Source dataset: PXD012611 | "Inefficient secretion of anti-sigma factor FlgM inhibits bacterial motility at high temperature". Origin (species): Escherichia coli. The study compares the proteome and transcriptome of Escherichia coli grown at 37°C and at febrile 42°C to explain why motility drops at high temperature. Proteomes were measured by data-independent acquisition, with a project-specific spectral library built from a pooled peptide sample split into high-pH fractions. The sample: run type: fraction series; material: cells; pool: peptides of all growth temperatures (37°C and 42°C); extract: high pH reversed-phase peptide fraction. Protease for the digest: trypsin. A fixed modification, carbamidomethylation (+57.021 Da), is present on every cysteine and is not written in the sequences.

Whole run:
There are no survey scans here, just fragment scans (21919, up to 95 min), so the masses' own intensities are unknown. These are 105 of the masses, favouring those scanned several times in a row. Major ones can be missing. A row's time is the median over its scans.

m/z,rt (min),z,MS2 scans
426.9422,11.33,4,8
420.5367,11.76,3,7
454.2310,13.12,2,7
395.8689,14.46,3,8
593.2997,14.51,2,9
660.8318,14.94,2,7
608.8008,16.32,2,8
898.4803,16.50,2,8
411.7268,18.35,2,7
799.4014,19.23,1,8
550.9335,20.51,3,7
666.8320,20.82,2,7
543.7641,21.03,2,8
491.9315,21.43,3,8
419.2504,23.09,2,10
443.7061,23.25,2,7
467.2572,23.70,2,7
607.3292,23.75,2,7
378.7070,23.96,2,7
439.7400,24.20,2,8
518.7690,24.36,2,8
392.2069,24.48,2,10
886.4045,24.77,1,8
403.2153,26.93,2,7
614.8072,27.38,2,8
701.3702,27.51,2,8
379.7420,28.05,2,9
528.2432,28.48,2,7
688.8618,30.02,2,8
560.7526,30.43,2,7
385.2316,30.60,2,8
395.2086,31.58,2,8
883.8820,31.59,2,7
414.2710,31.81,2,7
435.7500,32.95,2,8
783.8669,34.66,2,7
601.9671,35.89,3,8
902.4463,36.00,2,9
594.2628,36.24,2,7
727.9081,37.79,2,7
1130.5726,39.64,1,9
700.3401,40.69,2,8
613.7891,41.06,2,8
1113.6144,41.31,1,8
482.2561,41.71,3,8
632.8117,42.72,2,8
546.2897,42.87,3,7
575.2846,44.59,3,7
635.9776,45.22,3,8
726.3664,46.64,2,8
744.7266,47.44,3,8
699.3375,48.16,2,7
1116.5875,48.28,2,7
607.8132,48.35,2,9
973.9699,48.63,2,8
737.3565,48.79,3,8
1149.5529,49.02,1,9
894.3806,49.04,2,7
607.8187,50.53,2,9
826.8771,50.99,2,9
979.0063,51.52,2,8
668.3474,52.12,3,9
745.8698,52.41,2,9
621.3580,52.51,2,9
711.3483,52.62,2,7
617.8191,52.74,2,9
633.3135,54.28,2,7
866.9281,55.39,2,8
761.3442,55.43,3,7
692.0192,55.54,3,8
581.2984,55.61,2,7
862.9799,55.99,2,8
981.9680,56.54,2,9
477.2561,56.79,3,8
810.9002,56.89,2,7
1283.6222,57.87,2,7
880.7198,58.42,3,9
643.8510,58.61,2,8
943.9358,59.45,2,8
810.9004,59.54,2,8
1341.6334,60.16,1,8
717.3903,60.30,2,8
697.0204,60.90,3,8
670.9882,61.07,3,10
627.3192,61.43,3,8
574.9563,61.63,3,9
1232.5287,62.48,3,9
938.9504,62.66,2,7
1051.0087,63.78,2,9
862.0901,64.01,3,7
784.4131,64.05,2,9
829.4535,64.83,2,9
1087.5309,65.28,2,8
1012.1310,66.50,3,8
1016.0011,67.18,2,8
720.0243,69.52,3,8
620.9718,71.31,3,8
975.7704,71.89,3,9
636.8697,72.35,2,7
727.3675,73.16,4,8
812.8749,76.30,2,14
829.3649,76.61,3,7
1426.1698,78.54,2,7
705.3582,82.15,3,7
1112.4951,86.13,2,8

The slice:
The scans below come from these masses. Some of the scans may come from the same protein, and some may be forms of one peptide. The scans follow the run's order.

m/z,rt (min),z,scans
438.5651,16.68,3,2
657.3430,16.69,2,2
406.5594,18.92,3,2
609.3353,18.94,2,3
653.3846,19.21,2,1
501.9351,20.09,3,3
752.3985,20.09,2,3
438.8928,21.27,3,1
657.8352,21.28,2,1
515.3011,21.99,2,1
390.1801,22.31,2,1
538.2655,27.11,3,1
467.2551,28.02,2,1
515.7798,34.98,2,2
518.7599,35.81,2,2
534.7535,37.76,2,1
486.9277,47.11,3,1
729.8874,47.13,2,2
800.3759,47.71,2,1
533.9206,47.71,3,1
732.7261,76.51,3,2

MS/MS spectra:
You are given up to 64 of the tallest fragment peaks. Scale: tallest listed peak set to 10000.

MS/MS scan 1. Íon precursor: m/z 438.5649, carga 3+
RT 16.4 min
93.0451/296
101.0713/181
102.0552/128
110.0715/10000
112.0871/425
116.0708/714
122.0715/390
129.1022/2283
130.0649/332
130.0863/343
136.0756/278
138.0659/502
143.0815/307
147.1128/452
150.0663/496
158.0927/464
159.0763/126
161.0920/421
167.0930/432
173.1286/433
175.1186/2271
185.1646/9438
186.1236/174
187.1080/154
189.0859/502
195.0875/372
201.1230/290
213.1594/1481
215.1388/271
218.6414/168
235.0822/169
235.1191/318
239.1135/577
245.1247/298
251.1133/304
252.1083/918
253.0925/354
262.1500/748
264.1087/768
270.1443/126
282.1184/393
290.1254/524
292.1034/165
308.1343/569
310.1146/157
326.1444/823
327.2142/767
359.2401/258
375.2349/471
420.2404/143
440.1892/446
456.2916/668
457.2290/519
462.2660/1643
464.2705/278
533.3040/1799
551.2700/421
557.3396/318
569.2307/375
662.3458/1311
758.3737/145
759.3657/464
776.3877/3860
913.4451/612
Putative IDs:
1. LVSTHNEASLSR (near certain, 99%)
Protein: Bifunctional protein PutA (putA, P09546)
Peak assignments: 175.12: y1+ | 262.15: y2+ | 375.23: y3+ | 462.27: y4+ | 533.30: y5+ | 662.35: y6+ | 776.39: y7+ | 913.45: y8+ | 457.23: y8++ | 551.27: y10++ | 213.16: b2+ | 158.09: y1-NH3+ | 245.12: y2-NH3+ | 758.37: y7-H2O+ | 759.37: y7-NH3+ | 185.16: a2+ | 159.08: internal AS | 161.09: internal ST-CO | 173.13: internal SL-CO | 187.11: internal VS | 189.09: internal ST | 201.12: internal SL | 239.11: internal TH | 252.11: internal HN | 308.13: internal STH-H2O | 326.14: internal STH | 440.19: internal STHN | 102.06: imm E | 110.07: imm H | 112.09: imm R-NH3

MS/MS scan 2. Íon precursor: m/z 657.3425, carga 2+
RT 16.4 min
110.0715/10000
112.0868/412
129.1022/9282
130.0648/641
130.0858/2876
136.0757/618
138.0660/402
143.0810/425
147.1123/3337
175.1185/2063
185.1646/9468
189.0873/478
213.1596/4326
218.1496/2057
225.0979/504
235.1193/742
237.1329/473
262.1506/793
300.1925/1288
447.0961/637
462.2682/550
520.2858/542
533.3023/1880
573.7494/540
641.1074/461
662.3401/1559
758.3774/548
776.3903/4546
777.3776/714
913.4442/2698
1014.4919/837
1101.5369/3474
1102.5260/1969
The same neutral mass as scan 1, at another charge and at about the same time. Recurring here: scan 1's b2+, y1+, y2+, y4+, y5+, y6+, y7+ and y8+.
Putative IDs:
1. LVSTHNEASLSR (near certain, 99%)
Protein: Bifunctional protein PutA (putA, P09546)
Peak assignments: 175.12: y1+ | 262.15: y2+ | 462.27: y4+ | 533.30: y5+ | 662.34: y6+ | 776.39: y7+ | 913.44: y8+ | 1014.49: y9+ | 1101.54: y10+ | 213.16: b2+ | 300.19: b3+ | 758.38: y7-H2O+ | 520.29: b5-H2O+ | 185.16: a2+ | 189.09: internal ST | 110.07: imm H | 112.09: imm R-NH3

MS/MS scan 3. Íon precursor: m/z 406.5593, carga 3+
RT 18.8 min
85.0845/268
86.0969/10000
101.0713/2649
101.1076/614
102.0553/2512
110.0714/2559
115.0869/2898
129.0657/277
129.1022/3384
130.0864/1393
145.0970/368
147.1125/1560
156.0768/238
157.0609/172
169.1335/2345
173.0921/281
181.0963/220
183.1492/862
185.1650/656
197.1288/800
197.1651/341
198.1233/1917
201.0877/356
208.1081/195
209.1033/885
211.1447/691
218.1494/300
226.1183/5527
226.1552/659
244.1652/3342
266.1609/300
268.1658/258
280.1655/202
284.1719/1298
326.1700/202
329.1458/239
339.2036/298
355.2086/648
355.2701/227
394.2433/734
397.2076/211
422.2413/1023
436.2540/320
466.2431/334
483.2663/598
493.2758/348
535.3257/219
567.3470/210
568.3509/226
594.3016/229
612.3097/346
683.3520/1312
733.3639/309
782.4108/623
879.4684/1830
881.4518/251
Putative IDs:
1. LPQPVAEQAHK (near certain, 99%)
Protein: Bifunctional protein PutA (putA, P09546)
Peak assignments: 147.11: y1+ | 284.17: y2+ | 355.21: y3+ | 483.27: y4+ | 612.31: y5+ | 683.35: y6+ | 782.41: y7+ | 879.47: y8+ | 211.14: b2+ | 339.20: b3+ | 436.25: b4+ | 535.33: b5+ | 129.10: y1-H2O+ | 130.09: y1-NH3+ | 266.16: y2-H2O+ | 466.24: y4-NH3+ | 594.30: y5-H2O+ | 183.15: a2+ | 169.13: internal PV-CO | 173.09: internal AE-CO | 197.13: internal PV | 198.12: internal PQ-CO | 201.09: internal AE | 209.10: internal AH | 226.12: internal PQ | 268.17: internal PVA | 329.15: internal AEQ | 397.21: internal PVAE | 422.24: internal PQPV | 493.28: internal PQPVA | 86.10: imm L/I | 101.07: imm Q | 101.11: imm K | 102.06: imm E | 110.07: imm H

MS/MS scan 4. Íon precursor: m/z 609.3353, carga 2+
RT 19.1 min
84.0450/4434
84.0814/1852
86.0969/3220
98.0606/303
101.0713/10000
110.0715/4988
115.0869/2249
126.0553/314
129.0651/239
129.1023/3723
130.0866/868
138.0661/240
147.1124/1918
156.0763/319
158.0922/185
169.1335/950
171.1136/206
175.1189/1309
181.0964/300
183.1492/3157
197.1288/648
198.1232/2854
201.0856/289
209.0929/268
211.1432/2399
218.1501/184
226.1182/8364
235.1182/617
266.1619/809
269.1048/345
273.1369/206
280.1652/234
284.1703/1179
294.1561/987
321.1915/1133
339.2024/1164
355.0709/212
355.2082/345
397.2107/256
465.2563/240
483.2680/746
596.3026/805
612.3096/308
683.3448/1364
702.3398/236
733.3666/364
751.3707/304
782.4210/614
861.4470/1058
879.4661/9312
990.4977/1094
Same neutral mass as scan 3, in a different charge state and at about the same time. The peaks in common include scan 3's y1+, y2+, y3+, y4+, y5+, y6+, y7+ and y8+.
Putative IDs:
1. LPQPVAEQAHK (near certain, 99%)
Protein: Bifunctional protein PutA (putA, P09546)
Peak assignments: 147.11: y1+ | 284.17: y2+ | 355.21: y3+ | 483.27: y4+ | 612.31: y5+ | 683.34: y6+ | 782.42: y7+ | 879.47: y8+ | 211.14: b2+ | 339.20: b3+ | 129.10: y1-H2O+ | 130.09: y1-NH3+ | 266.16: y2-H2O+ | 465.26: y4-H2O+ | 990.50: y9-NH3+ | 321.19: b3-H2O+ | 183.15: a2+ | 169.13: internal PV-CO | 171.11: internal VA | 197.13: internal PV | 198.12: internal PQ-CO | 201.09: internal AE | 226.12: internal PQ | 397.21: internal PVAE | 596.30: internal PVAEQA | 84.05: imm E-H2O | 84.08: imm K-NH3 | 86.10: imm L/I | 101.07: imm Q | 110.07: imm H

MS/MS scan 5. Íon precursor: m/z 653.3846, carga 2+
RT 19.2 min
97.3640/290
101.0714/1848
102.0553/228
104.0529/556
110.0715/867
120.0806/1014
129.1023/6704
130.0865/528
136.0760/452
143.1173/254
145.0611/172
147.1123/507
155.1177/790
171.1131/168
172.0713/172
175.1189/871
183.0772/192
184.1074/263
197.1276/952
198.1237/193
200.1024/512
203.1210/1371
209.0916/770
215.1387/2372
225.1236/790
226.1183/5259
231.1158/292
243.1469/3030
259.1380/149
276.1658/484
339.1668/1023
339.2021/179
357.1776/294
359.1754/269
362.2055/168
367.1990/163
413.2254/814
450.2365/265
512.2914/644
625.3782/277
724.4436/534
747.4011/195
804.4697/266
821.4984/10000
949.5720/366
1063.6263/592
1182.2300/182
Putative IDs:
1. ELNKPVIVHTR (near certain, 99%)
Protein: Uncharacterized metal-dependent hydrolase YcfH (ycfH, P0AFQ9)
Peak assignments: 175.12: y1+ | 276.17: y2+ | 413.23: y3+ | 512.29: y4+ | 625.38: y5+ | 724.44: y6+ | 821.50: y7+ | 1063.63: y9+ | 357.18: b3+ | 259.14: y2-NH3+ | 804.47: y7-NH3+ | 225.12: b2-H2O+ | 339.17: b3-H2O+ | 102.06: a1+ | 215.14: a2+ | 197.13: internal PV | 243.15: internal NK | 110.07: imm H

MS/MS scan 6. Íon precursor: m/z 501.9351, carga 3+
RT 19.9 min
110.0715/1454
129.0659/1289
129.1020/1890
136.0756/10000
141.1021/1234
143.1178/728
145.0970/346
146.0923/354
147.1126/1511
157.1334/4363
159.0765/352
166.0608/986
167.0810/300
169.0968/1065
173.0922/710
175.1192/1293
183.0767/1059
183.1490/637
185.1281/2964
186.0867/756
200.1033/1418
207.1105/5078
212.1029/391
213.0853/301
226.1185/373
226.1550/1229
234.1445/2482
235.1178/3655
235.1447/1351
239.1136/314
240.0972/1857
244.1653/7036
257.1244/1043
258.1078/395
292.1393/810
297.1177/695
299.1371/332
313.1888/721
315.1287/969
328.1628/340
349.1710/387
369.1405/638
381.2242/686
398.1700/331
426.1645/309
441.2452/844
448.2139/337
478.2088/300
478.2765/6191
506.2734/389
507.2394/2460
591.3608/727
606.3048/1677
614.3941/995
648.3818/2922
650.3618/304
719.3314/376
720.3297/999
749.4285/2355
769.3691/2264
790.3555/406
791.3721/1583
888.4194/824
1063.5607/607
Putative IDs:
1. LAQQEGQTGLPHPK (near certain, 99%)
Protein: Bifunctional protein PutA (putA, P09546)
Peak assignments: 147.11: y1+ | 244.17: y2+ | 381.22: y3+ | 478.28: y4+ | 591.36: y5+ | 648.38: y6+ | 749.43: y7+ | 1063.56: y10+ | 185.13: b2+ | 313.19: b3+ | 441.25: b4+ | 129.10: y1-H2O+ | 226.16: y2-H2O+ | 157.13: a2+ | 297.12: internal QEG-H2O | 315.13: internal QEG | 328.16: internal AQQ | 110.07: imm H
Likely co-fragmented peptide: AYYVGTDSK [z=2] - 234.14: y2+ | 349.17: y3+ | 398.17: b3+ | 507.24: y5+ | 606.30: y6+ | 769.37: y7+

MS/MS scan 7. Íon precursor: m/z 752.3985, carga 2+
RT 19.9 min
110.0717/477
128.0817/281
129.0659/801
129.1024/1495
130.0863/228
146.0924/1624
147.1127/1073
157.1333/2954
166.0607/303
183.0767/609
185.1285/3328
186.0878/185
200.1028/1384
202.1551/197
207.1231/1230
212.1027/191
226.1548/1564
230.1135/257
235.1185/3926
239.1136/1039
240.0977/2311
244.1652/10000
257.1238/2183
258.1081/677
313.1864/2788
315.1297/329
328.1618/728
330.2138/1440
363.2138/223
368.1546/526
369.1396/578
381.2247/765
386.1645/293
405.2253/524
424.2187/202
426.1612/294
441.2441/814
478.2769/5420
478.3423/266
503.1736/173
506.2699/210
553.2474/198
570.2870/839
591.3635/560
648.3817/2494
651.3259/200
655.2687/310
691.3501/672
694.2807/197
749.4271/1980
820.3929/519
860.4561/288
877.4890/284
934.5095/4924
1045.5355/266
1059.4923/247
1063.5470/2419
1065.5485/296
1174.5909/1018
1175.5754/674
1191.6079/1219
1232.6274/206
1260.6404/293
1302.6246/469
The same neutral mass as scan 6, in a different charge state and at about the same time. Shared peaks include that scan's y1+, y2+, y3+, y4+, y5+, y6+, y7+ and y10+.
Putative IDs:
1. LAQQEGQTGLPHPK (near certain, 99%)
Protein: Bifunctional protein PutA (putA, P09546)
Peak assignments: 147.11: y1+ | 244.17: y2+ | 381.22: y3+ | 478.28: y4+ | 591.36: y5+ | 648.38: y6+ | 749.43: y7+ | 877.49: y8+ | 934.51: y9+ | 1063.55: y10+ | 1191.61: y11+ | 185.13: b2+ | 313.19: b3+ | 441.24: b4+ | 570.29: b5+ | 1260.64: b12+ | 129.10: y1-H2O+ | 130.09: y1-NH3+ | 226.15: y2-H2O+ | 363.21: y3-H2O+ | 860.46: y8-NH3+ | 1045.54: y10-H2O+ | 1174.59: y11-NH3+ | 424.22: b4-NH3+ | 157.13: a2+ | 186.09: internal GQ | 200.10: internal AQ | 207.12: internal PH-CO | 212.10: internal QT-H2O | 230.11: internal QT | 235.12: internal PH | 240.10: internal QE-H2O | 257.12: internal QQ | 258.11: internal QE | 315.13: internal QEG | 328.16: internal AQQ | 368.15: internal QQE-H2O | 386.16: internal QQE | 405.23: internal GLPH | 110.07: imm H

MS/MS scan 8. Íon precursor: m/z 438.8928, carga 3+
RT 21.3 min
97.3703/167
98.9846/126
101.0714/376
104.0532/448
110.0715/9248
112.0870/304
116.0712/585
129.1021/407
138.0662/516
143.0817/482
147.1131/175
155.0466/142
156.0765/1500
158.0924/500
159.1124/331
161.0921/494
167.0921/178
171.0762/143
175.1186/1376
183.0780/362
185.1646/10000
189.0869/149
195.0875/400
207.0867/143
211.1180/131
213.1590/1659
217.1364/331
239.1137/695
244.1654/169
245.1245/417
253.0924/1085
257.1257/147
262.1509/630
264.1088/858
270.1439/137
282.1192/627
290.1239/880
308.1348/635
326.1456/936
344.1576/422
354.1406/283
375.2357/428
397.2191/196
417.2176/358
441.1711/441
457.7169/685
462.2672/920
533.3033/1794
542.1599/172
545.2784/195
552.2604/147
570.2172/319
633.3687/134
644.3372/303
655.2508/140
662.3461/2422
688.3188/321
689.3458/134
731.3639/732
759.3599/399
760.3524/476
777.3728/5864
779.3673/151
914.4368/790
Against scan 1, this peptide measures about 0.98 Da heavier. The peaks in common include that scan's b2+, y1+, y2+, y3+, y4+, y5+ and y6+. Moved by the same mass, divided by the ion's charge: scan 1's y7+ to 777.37, y8+ to 914.44, y8++ to 457.72.
Putative IDs:
1. LVSTHN(+0.98)EASLSR (near certain, 99%)
Protein: Bifunctional protein PutA (putA, P09546)
Peak assignments: 175.12: y1+ | 262.15: y2+ | 375.24: y3+ | 462.27: y4+ | 533.30: y5+ | 662.35: y6+ | 777.37: y7+ | 914.44: y8+ | 457.72: y8++ | 213.16: b2+ | 158.09: y1-NH3+ | 245.12: y2-NH3+ | 644.34: y6-H2O+ | 759.36: y7-H2O+ | 760.35: y7-NH3+ | 185.16: a2+ | 161.09: internal ST-CO | 171.08: internal ST-H2O | 189.09: internal ST | 211.12: internal TH-CO | 239.11: internal TH | 253.09: internal HN(+0.98) | 308.13: internal STH-H2O | 326.15: internal STH | 354.14: internal THN(+0.98) | 441.17: internal STHN(+0.98) | 110.07: imm H | 112.09: imm R-NH3

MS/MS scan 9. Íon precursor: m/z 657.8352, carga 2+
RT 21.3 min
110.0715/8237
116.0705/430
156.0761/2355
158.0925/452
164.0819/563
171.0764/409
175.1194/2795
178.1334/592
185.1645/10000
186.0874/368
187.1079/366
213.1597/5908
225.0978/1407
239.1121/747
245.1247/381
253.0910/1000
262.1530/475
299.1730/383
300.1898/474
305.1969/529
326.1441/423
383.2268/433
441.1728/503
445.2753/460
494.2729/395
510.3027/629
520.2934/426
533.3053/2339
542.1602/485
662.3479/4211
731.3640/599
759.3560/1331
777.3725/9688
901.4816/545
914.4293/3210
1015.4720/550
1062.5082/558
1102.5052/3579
Same neutral mass as scan 8, in a different charge state and at about the same time. Recurring here: that scan's b2+, y1+, y2+, y5+, y6+, y7+ and y8+.
Putative IDs:
1. LVSTHN(+0.98)EASLSR (near certain, 99%)
Protein: Bifunctional protein PutA (putA, P09546)
Peak assignments: 175.12: y1+ | 262.15: y2+ | 533.31: y5+ | 662.35: y6+ | 777.37: y7+ | 914.43: y8+ | 1015.47: y9+ | 1102.51: y10+ | 213.16: b2+ | 300.19: b3+ | 158.09: y1-NH3+ | 245.12: y2-NH3+ | 759.36: y7-H2O+ | 383.23: b4-H2O+ | 520.29: b5-H2O+ | 185.16: a2+ | 187.11: internal VS | 225.10: internal HN(+0.98)-CO | 239.11: internal TH | 253.09: internal HN(+0.98) | 326.14: internal STH | 441.17: internal STHN(+0.98) | 110.07: imm H

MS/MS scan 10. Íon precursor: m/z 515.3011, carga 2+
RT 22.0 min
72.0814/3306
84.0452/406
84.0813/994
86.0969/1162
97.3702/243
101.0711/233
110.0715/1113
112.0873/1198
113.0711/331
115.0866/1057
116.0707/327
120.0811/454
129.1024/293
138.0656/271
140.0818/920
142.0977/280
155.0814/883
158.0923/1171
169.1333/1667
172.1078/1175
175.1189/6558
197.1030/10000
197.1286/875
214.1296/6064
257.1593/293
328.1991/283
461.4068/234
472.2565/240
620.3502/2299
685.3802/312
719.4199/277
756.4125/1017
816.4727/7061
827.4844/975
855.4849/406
Putative IDs:
1. GRPVFQAVR (near certain, 99%)
Protein: Bifunctional protein PutA (putA, P09546)
Peak assignments: 175.12: y1+ | 620.35: y5+ | 719.42: y6+ | 816.47: y7+ | 214.13: b2+ | 685.38: b6+ | 756.41: b7+ | 855.48: b8+ | 158.09: y1-NH3+ | 257.16: y2-NH3+ | 328.20: y3-NH3+ | 197.10: b2-NH3+ | 827.48: a8+ | 169.13: internal PV-CO | 197.13: internal PV | 472.26: internal PVFQ | 72.08: imm V | 84.05: imm Q-NH3 | 101.07: imm Q | 112.09: imm R-NH3 | 120.08: imm F

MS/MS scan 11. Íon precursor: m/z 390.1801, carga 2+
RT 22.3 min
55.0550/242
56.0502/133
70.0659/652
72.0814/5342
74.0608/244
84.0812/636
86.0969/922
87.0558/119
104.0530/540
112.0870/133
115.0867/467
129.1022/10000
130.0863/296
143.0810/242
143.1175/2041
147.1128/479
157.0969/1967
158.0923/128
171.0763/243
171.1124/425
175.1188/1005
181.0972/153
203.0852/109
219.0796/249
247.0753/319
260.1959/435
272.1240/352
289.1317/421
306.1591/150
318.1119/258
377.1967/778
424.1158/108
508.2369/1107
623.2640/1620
Putative IDs:
1. GVDMAMR (near certain, 99%)
Protein: Bifunctional protein PutA (putA, P09546)
Peak assignments: 175.12: y1+ | 306.16: y2+ | 377.20: y3+ | 508.24: y4+ | 623.26: y5+ | 157.10: b2+ | 272.12: b3+ | 158.09: y1-NH3+ | 289.13: y2-NH3+ | 129.10: a2+ | 203.09: internal MA | 219.08: internal DM-CO | 247.08: internal DM | 318.11: internal DMA | 72.08: imm V | 104.05: imm M | 112.09: imm R-NH3

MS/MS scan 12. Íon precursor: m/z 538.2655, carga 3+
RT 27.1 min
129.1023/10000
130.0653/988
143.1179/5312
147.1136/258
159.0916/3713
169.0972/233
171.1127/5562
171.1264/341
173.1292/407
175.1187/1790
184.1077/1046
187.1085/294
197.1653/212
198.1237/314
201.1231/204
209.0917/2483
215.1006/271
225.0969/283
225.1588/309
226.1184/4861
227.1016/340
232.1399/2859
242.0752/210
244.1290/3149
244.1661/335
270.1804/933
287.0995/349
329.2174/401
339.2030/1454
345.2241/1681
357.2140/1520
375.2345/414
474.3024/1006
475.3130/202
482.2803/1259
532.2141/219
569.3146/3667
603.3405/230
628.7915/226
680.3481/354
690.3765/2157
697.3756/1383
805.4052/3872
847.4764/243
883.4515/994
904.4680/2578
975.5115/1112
Putative IDs:
1. DKISN(+0.98)GNWQSHIGR (likely, 75%)
2. DKISNGN(+0.98)WQSHIGR (long shot, 10%)
Protein: Bifunctional protein PutA (putA, P09546)
Peak assignments, assuming the first: 175.12: y1+ | 232.14: y2+ | 345.22: y3+ | 482.28: y4+ | 569.31: y5+ | 697.38: y6+ | 883.45: y7+ | 628.79: y11++ | 244.13: b2+ | 357.21: b3+ | 680.35: y6-NH3+ | 226.12: b2-H2O+ | 227.10: b2-NH3+ | 339.20: b3-H2O+ | 329.22: a3+ | 143.12: internal IG-CO | 171.11: internal IG | 173.13: internal IS-CO | 201.12: internal IS | 225.10: internal SH | 287.10: internal N(+0.98)GN | 159.09: imm W

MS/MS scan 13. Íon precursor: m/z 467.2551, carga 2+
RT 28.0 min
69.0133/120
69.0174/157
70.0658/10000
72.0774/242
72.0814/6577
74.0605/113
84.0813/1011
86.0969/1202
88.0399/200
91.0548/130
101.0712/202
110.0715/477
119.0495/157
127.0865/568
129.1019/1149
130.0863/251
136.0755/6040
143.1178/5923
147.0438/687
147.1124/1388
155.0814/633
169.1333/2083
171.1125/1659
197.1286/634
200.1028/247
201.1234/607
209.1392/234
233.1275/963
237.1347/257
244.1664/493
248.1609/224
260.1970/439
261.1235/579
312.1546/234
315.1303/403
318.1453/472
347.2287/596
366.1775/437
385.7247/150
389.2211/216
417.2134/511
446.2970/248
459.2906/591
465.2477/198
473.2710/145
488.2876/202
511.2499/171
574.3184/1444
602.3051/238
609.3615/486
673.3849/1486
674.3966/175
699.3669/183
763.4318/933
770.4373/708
Putative IDs:
1. YPVDAQLK (near certain, 99%)
Protein: Bifunctional protein PutA (putA, P09546)
Peak assignments: 147.11: y1+ | 260.20: y2+ | 459.29: y4+ | 574.32: y5+ | 673.38: y6+ | 770.44: y7+ | 385.72: y7++ | 261.12: b2+ | 129.10: y1-H2O+ | 130.09: y1-NH3+ | 233.13: a2+ | 169.13: internal PV-CO | 197.13: internal PV | 200.10: internal AQ | 312.15: internal PVD | 315.13: internal DAQ | 511.25: internal PVDAQ | 70.07: imm P | 72.08: imm V | 84.08: imm K-NH3 | 86.10: imm L/I | 88.04: imm D | 101.07: imm Q | 136.08: imm Y
Likely co-fragmented peptide: AVGPYVVTK [z=2] - 171.11: b2+ | 248.16: y2+ | 347.23: y3+ | 446.30: y4+ | 609.36: y5+ | 763.43: y7+

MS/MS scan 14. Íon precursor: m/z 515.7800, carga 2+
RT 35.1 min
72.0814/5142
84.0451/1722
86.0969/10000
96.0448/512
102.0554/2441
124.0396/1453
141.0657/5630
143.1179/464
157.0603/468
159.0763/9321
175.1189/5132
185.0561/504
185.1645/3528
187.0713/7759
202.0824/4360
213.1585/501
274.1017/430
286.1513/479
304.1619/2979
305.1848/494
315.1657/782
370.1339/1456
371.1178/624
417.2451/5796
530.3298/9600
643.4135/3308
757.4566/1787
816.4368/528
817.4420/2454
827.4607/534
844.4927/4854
Putative IDs:
1. GESNILLER (near certain, 99%)
Protein: Bifunctional protein PutA (putA, P09546)
Peak assignments: 175.12: y1+ | 304.16: y2+ | 417.25: y3+ | 530.33: y4+ | 643.41: y5+ | 757.46: y6+ | 844.49: y7+ | 187.07: b2+ | 274.10: b3+ | 286.15: y2-H2O+ | 827.46: y7-NH3+ | 370.13: b4-H2O+ | 371.12: b4-NH3+ | 159.08: a2+ | 202.08: internal SN | 315.17: internal SNI | 84.05: imm E-H2O | 86.10: imm L/I | 102.06: imm E

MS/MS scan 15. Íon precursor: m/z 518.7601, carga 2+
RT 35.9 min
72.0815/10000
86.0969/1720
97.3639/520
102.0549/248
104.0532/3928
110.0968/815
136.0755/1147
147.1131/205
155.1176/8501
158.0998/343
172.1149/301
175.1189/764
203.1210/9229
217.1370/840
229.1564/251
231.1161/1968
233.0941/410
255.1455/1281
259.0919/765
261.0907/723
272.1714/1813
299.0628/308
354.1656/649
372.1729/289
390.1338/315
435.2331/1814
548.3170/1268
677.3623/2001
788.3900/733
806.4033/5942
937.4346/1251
Putative IDs:
1. VMEELYPR (near certain, 99%)
Protein: Bifunctional protein PutA (putA, P09546)
Peak assignments: 175.12: y1+ | 272.17: y2+ | 435.23: y3+ | 548.32: y4+ | 677.36: y5+ | 806.40: y6+ | 937.43: y7+ | 231.12: b2+ | 255.15: y2-NH3+ | 788.39: y6-H2O+ | 203.12: a2+ | 233.09: internal ME-CO | 259.09: internal EE | 261.09: internal ME | 354.17: internal EEL-H2O | 372.17: internal EEL | 390.13: internal MEE | 72.08: imm V | 86.10: imm L/I | 102.05: imm E | 104.05: imm M | 136.08: imm Y

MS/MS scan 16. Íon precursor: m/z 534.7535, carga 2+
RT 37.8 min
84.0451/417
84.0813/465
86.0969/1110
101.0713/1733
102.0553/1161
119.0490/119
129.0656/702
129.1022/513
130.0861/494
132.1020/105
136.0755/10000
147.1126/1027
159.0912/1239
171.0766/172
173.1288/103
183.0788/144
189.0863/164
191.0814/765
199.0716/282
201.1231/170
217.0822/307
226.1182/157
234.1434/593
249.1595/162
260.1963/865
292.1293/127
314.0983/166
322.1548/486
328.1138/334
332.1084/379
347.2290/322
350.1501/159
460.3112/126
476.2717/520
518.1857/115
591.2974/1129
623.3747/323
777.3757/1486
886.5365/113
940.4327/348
Putative IDs:
1. GAYWDSEIK (near certain, 99%)
Protein: Bifunctional protein PutA (putA, P09546)
Peak assignments: 147.11: y1+ | 260.20: y2+ | 476.27: y4+ | 591.30: y5+ | 777.38: y6+ | 940.43: y7+ | 129.07: b2+ | 292.13: b3+ | 129.10: y1-H2O+ | 130.09: y1-NH3+ | 101.07: a2+ | 189.09: internal SE-CO | 199.07: internal SE-H2O | 217.08: internal SE | 314.10: internal DSE-H2O | 322.15: internal YW-CO | 332.11: internal DSE | 350.15: internal YW | 518.19: internal WDSE | 84.05: imm E-H2O | 84.08: imm K-NH3 | 86.10: imm L/I | 102.06: imm E | 136.08: imm Y | 159.09: imm W

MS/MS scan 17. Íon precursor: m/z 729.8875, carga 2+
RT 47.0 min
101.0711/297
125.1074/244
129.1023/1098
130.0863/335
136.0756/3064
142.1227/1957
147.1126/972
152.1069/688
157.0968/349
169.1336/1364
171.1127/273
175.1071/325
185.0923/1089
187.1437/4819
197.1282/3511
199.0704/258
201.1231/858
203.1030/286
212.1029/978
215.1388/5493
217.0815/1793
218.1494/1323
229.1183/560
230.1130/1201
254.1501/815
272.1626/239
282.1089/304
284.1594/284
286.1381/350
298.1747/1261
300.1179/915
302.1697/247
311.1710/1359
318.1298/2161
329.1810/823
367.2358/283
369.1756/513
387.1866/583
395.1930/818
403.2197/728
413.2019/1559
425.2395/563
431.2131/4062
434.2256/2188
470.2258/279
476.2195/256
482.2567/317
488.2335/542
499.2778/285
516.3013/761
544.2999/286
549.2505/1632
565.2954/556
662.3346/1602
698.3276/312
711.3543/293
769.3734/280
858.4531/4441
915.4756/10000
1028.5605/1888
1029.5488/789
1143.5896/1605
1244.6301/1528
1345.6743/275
Putative IDs:
1. LTTDIGPVIDSEAK (near certain, 99%)
Protein: Bifunctional protein PutA (putA, P09546)
Peak assignments: 147.11: y1+ | 218.15: y2+ | 434.23: y4+ | 549.25: y5+ | 662.33: y6+ | 858.45: y8+ | 915.48: y9+ | 1028.56: y10+ | 1143.59: y11+ | 1244.63: y12+ | 1345.67: y13+ | 215.14: b2+ | 431.21: b4+ | 544.30: b5+ | 129.10: y1-H2O+ | 130.09: y1-NH3+ | 201.12: y2-NH3+ | 329.18: y3-H2O+ | 197.13: b2-H2O+ | 298.17: b3-H2O+ | 413.20: b4-H2O+ | 187.14: a2+ | 403.22: a4+ | 516.30: a5+ | 171.11: internal IG | 175.11: internal TT-CO | 185.09: internal TT-H2O | 199.07: internal TD-H2O | 203.10: internal TT | 217.08: internal TD | 229.12: internal DI | 254.15: internal GPV | 286.14: internal DIG | 300.12: internal TTD-H2O | 318.13: internal TTD | 367.24: internal IGPV | 387.19: internal TDIG | 425.24: internal PVID

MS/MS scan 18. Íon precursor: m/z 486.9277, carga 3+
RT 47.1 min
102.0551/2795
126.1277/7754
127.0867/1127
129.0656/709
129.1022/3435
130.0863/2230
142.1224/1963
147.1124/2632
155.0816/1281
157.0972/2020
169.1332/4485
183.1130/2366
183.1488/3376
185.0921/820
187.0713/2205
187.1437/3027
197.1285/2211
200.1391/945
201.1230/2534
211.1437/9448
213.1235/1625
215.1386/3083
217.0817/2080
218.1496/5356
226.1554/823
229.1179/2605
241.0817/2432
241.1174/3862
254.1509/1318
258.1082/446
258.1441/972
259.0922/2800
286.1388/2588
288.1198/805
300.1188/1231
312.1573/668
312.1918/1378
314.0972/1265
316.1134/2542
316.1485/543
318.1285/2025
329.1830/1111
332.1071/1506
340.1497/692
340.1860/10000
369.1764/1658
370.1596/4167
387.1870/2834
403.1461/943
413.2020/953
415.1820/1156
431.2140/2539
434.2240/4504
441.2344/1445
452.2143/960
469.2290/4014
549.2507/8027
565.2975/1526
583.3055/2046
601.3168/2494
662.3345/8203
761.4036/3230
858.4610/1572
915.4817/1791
Same neutral mass as scan 17, in a different charge state and at about the same time. Recurring here: scan 17's b4+, y1+, y2+, y4+, y5+, y6+, y8+ and y9+.
Putative IDs:
1. LTTDIGPVIDSEAK (near certain, 99%)
Protein: Bifunctional protein PutA (putA, P09546)
Peak assignments: 147.11: y1+ | 218.15: y2+ | 434.22: y4+ | 549.25: y5+ | 662.33: y6+ | 761.40: y7+ | 858.46: y8+ | 915.48: y9+ | 215.14: b2+ | 431.21: b4+ | 601.32: b6+ | 129.10: y1-H2O+ | 130.09: y1-NH3+ | 200.14: y2-H2O+ | 201.12: y2-NH3+ | 329.18: y3-H2O+ | 197.13: b2-H2O+ | 413.20: b4-H2O+ | 583.31: b6-H2O+ | 187.14: a2+ | 254.15: internal GPV | 286.14: internal DIG | 288.12: internal SEA | 300.12: internal TTD-H2O | 314.10: internal DSE-H2O | 316.15: internal IDS | 318.13: internal TTD | 332.11: internal DSE | 387.19: internal TDIG | 403.15: internal DSEA | 102.06: imm E

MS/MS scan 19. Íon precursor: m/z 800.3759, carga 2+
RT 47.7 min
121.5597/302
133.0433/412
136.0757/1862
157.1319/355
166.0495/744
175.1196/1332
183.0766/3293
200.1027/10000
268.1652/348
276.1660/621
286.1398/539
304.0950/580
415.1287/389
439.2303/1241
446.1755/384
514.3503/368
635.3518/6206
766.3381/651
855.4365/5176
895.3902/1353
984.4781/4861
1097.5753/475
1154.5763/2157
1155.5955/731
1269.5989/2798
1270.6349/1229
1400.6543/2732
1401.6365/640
Putative IDs:
1. AQMDGLEGYPVYTR (near certain, 99%)
Protein: Bifunctional protein PutA (putA, P09546)
Peak assignments: 175.12: y1+ | 276.17: y2+ | 439.23: y3+ | 635.35: y5+ | 855.44: y7+ | 984.48: y8+ | 1097.58: y9+ | 1154.58: y10+ | 1269.60: y11+ | 1400.65: y12+ | 200.10: b2+ | 446.18: b4+ | 183.08: b2-NH3+ | 286.14: internal DGL | 304.10: internal MDG | 136.08: imm Y

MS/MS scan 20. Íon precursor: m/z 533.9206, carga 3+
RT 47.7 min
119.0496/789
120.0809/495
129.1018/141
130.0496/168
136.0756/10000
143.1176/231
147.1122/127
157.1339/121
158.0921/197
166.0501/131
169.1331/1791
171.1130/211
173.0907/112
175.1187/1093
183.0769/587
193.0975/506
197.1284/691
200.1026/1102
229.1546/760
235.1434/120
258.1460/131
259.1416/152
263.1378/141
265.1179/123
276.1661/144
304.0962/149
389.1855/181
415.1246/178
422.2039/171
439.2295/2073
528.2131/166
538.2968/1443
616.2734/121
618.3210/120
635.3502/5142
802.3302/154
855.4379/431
Same neutral mass as scan 19, in a different charge state and at about the same time. The peaks in common include scan 19's b2+, y1+, y2+, y3+, y5+ and y7+.
Putative IDs:
1. AQMDGLEGYPVYTR (near certain, 99%)
Protein: Bifunctional protein PutA (putA, P09546)
Peak assignments: 175.12: y1+ | 276.17: y2+ | 439.23: y3+ | 538.30: y4+ | 635.35: y5+ | 855.44: y7+ | 200.10: b2+ | 616.27: b6+ | 158.09: y1-NH3+ | 259.14: y2-NH3+ | 422.20: y3-NH3+ | 618.32: y5-NH3+ | 183.08: b2-NH3+ | 143.12: internal GL-CO | 169.13: internal PV-CO | 171.11: internal GL | 197.13: internal PV | 235.14: internal VY-CO | 263.14: internal VY | 265.12: internal YT | 304.10: internal MDG | 136.08: imm Y

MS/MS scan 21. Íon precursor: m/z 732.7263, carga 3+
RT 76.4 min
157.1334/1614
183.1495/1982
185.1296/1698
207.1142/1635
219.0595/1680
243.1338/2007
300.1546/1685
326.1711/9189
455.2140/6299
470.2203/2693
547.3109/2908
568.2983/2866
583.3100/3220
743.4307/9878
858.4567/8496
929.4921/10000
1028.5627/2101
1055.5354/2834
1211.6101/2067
Putative IDs:
1. IADTSLPLDELVADPVTAVEK (very likely, 90%)
Protein: Bifunctional protein PutA (putA, P09546)
Peak assignments: 547.31: y5+ | 743.43: y7+ | 858.46: y8+ | 929.49: y9+ | 1028.56: y10+ | 185.13: b2+ | 300.15: b3+ | 1055.54: b10+ | 470.22: b5-H2O+ | 583.31: b6-H2O+ | 157.13: a2+ | 243.13: internal EL | 326.17: internal PLD | 455.21: internal PLDE | 568.30: internal PLDEL

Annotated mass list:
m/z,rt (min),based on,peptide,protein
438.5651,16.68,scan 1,LVSTHNEASLSR,putA
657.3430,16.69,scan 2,LVSTHNEASLSR,putA
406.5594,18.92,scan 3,LPQPVAEQAHK,putA
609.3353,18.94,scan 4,LPQPVAEQAHK,putA
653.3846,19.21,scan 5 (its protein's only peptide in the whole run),ELNKPVIVHTR,ycfH (rests on one peptide)
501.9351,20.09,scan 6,LAQQEGQTGLPHPK,putA
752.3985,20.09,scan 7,LAQQEGQTGLPHPK,putA
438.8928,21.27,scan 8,LVSTHN(+0.98)EASLSR,putA
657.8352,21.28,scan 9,LVSTHN(+0.98)EASLSR,putA
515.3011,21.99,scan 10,GRPVFQAVR,putA
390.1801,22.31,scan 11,GVDMAMR,putA
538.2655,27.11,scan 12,DKISN(+0.98)GNWQSHIGR (uncertain),putA
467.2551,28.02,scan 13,YPVDAQLK,putA
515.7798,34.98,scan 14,GESNILLER,putA
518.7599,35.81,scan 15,VMEELYPR,putA
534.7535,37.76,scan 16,GAYWDSEIK,putA
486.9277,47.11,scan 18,LTTDIGPVIDSEAK,putA
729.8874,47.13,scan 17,LTTDIGPVIDSEAK,putA
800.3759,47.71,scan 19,AQMDGLEGYPVYTR,putA
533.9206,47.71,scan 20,AQMDGLEGYPVYTR,putA
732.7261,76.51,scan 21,IADTSLPLDELVADPVTAVEK,putA

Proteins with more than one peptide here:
- Scans 1, 2, 3, 4, 6, 7, 8, 9, 10, 11, 12, 13, 14, 15, 16, 17, 18, 19, 20 and 21: 13 peptides of Bifunctional protein PutA (putA, P09546). These scans cover residues 116-126, 187-200, 219-230, 247-253, 345-352, 435-443, 445-458, 570-604, 952-965, 979-987, 1129-1136 and 1288-1296 of its 1320 residues.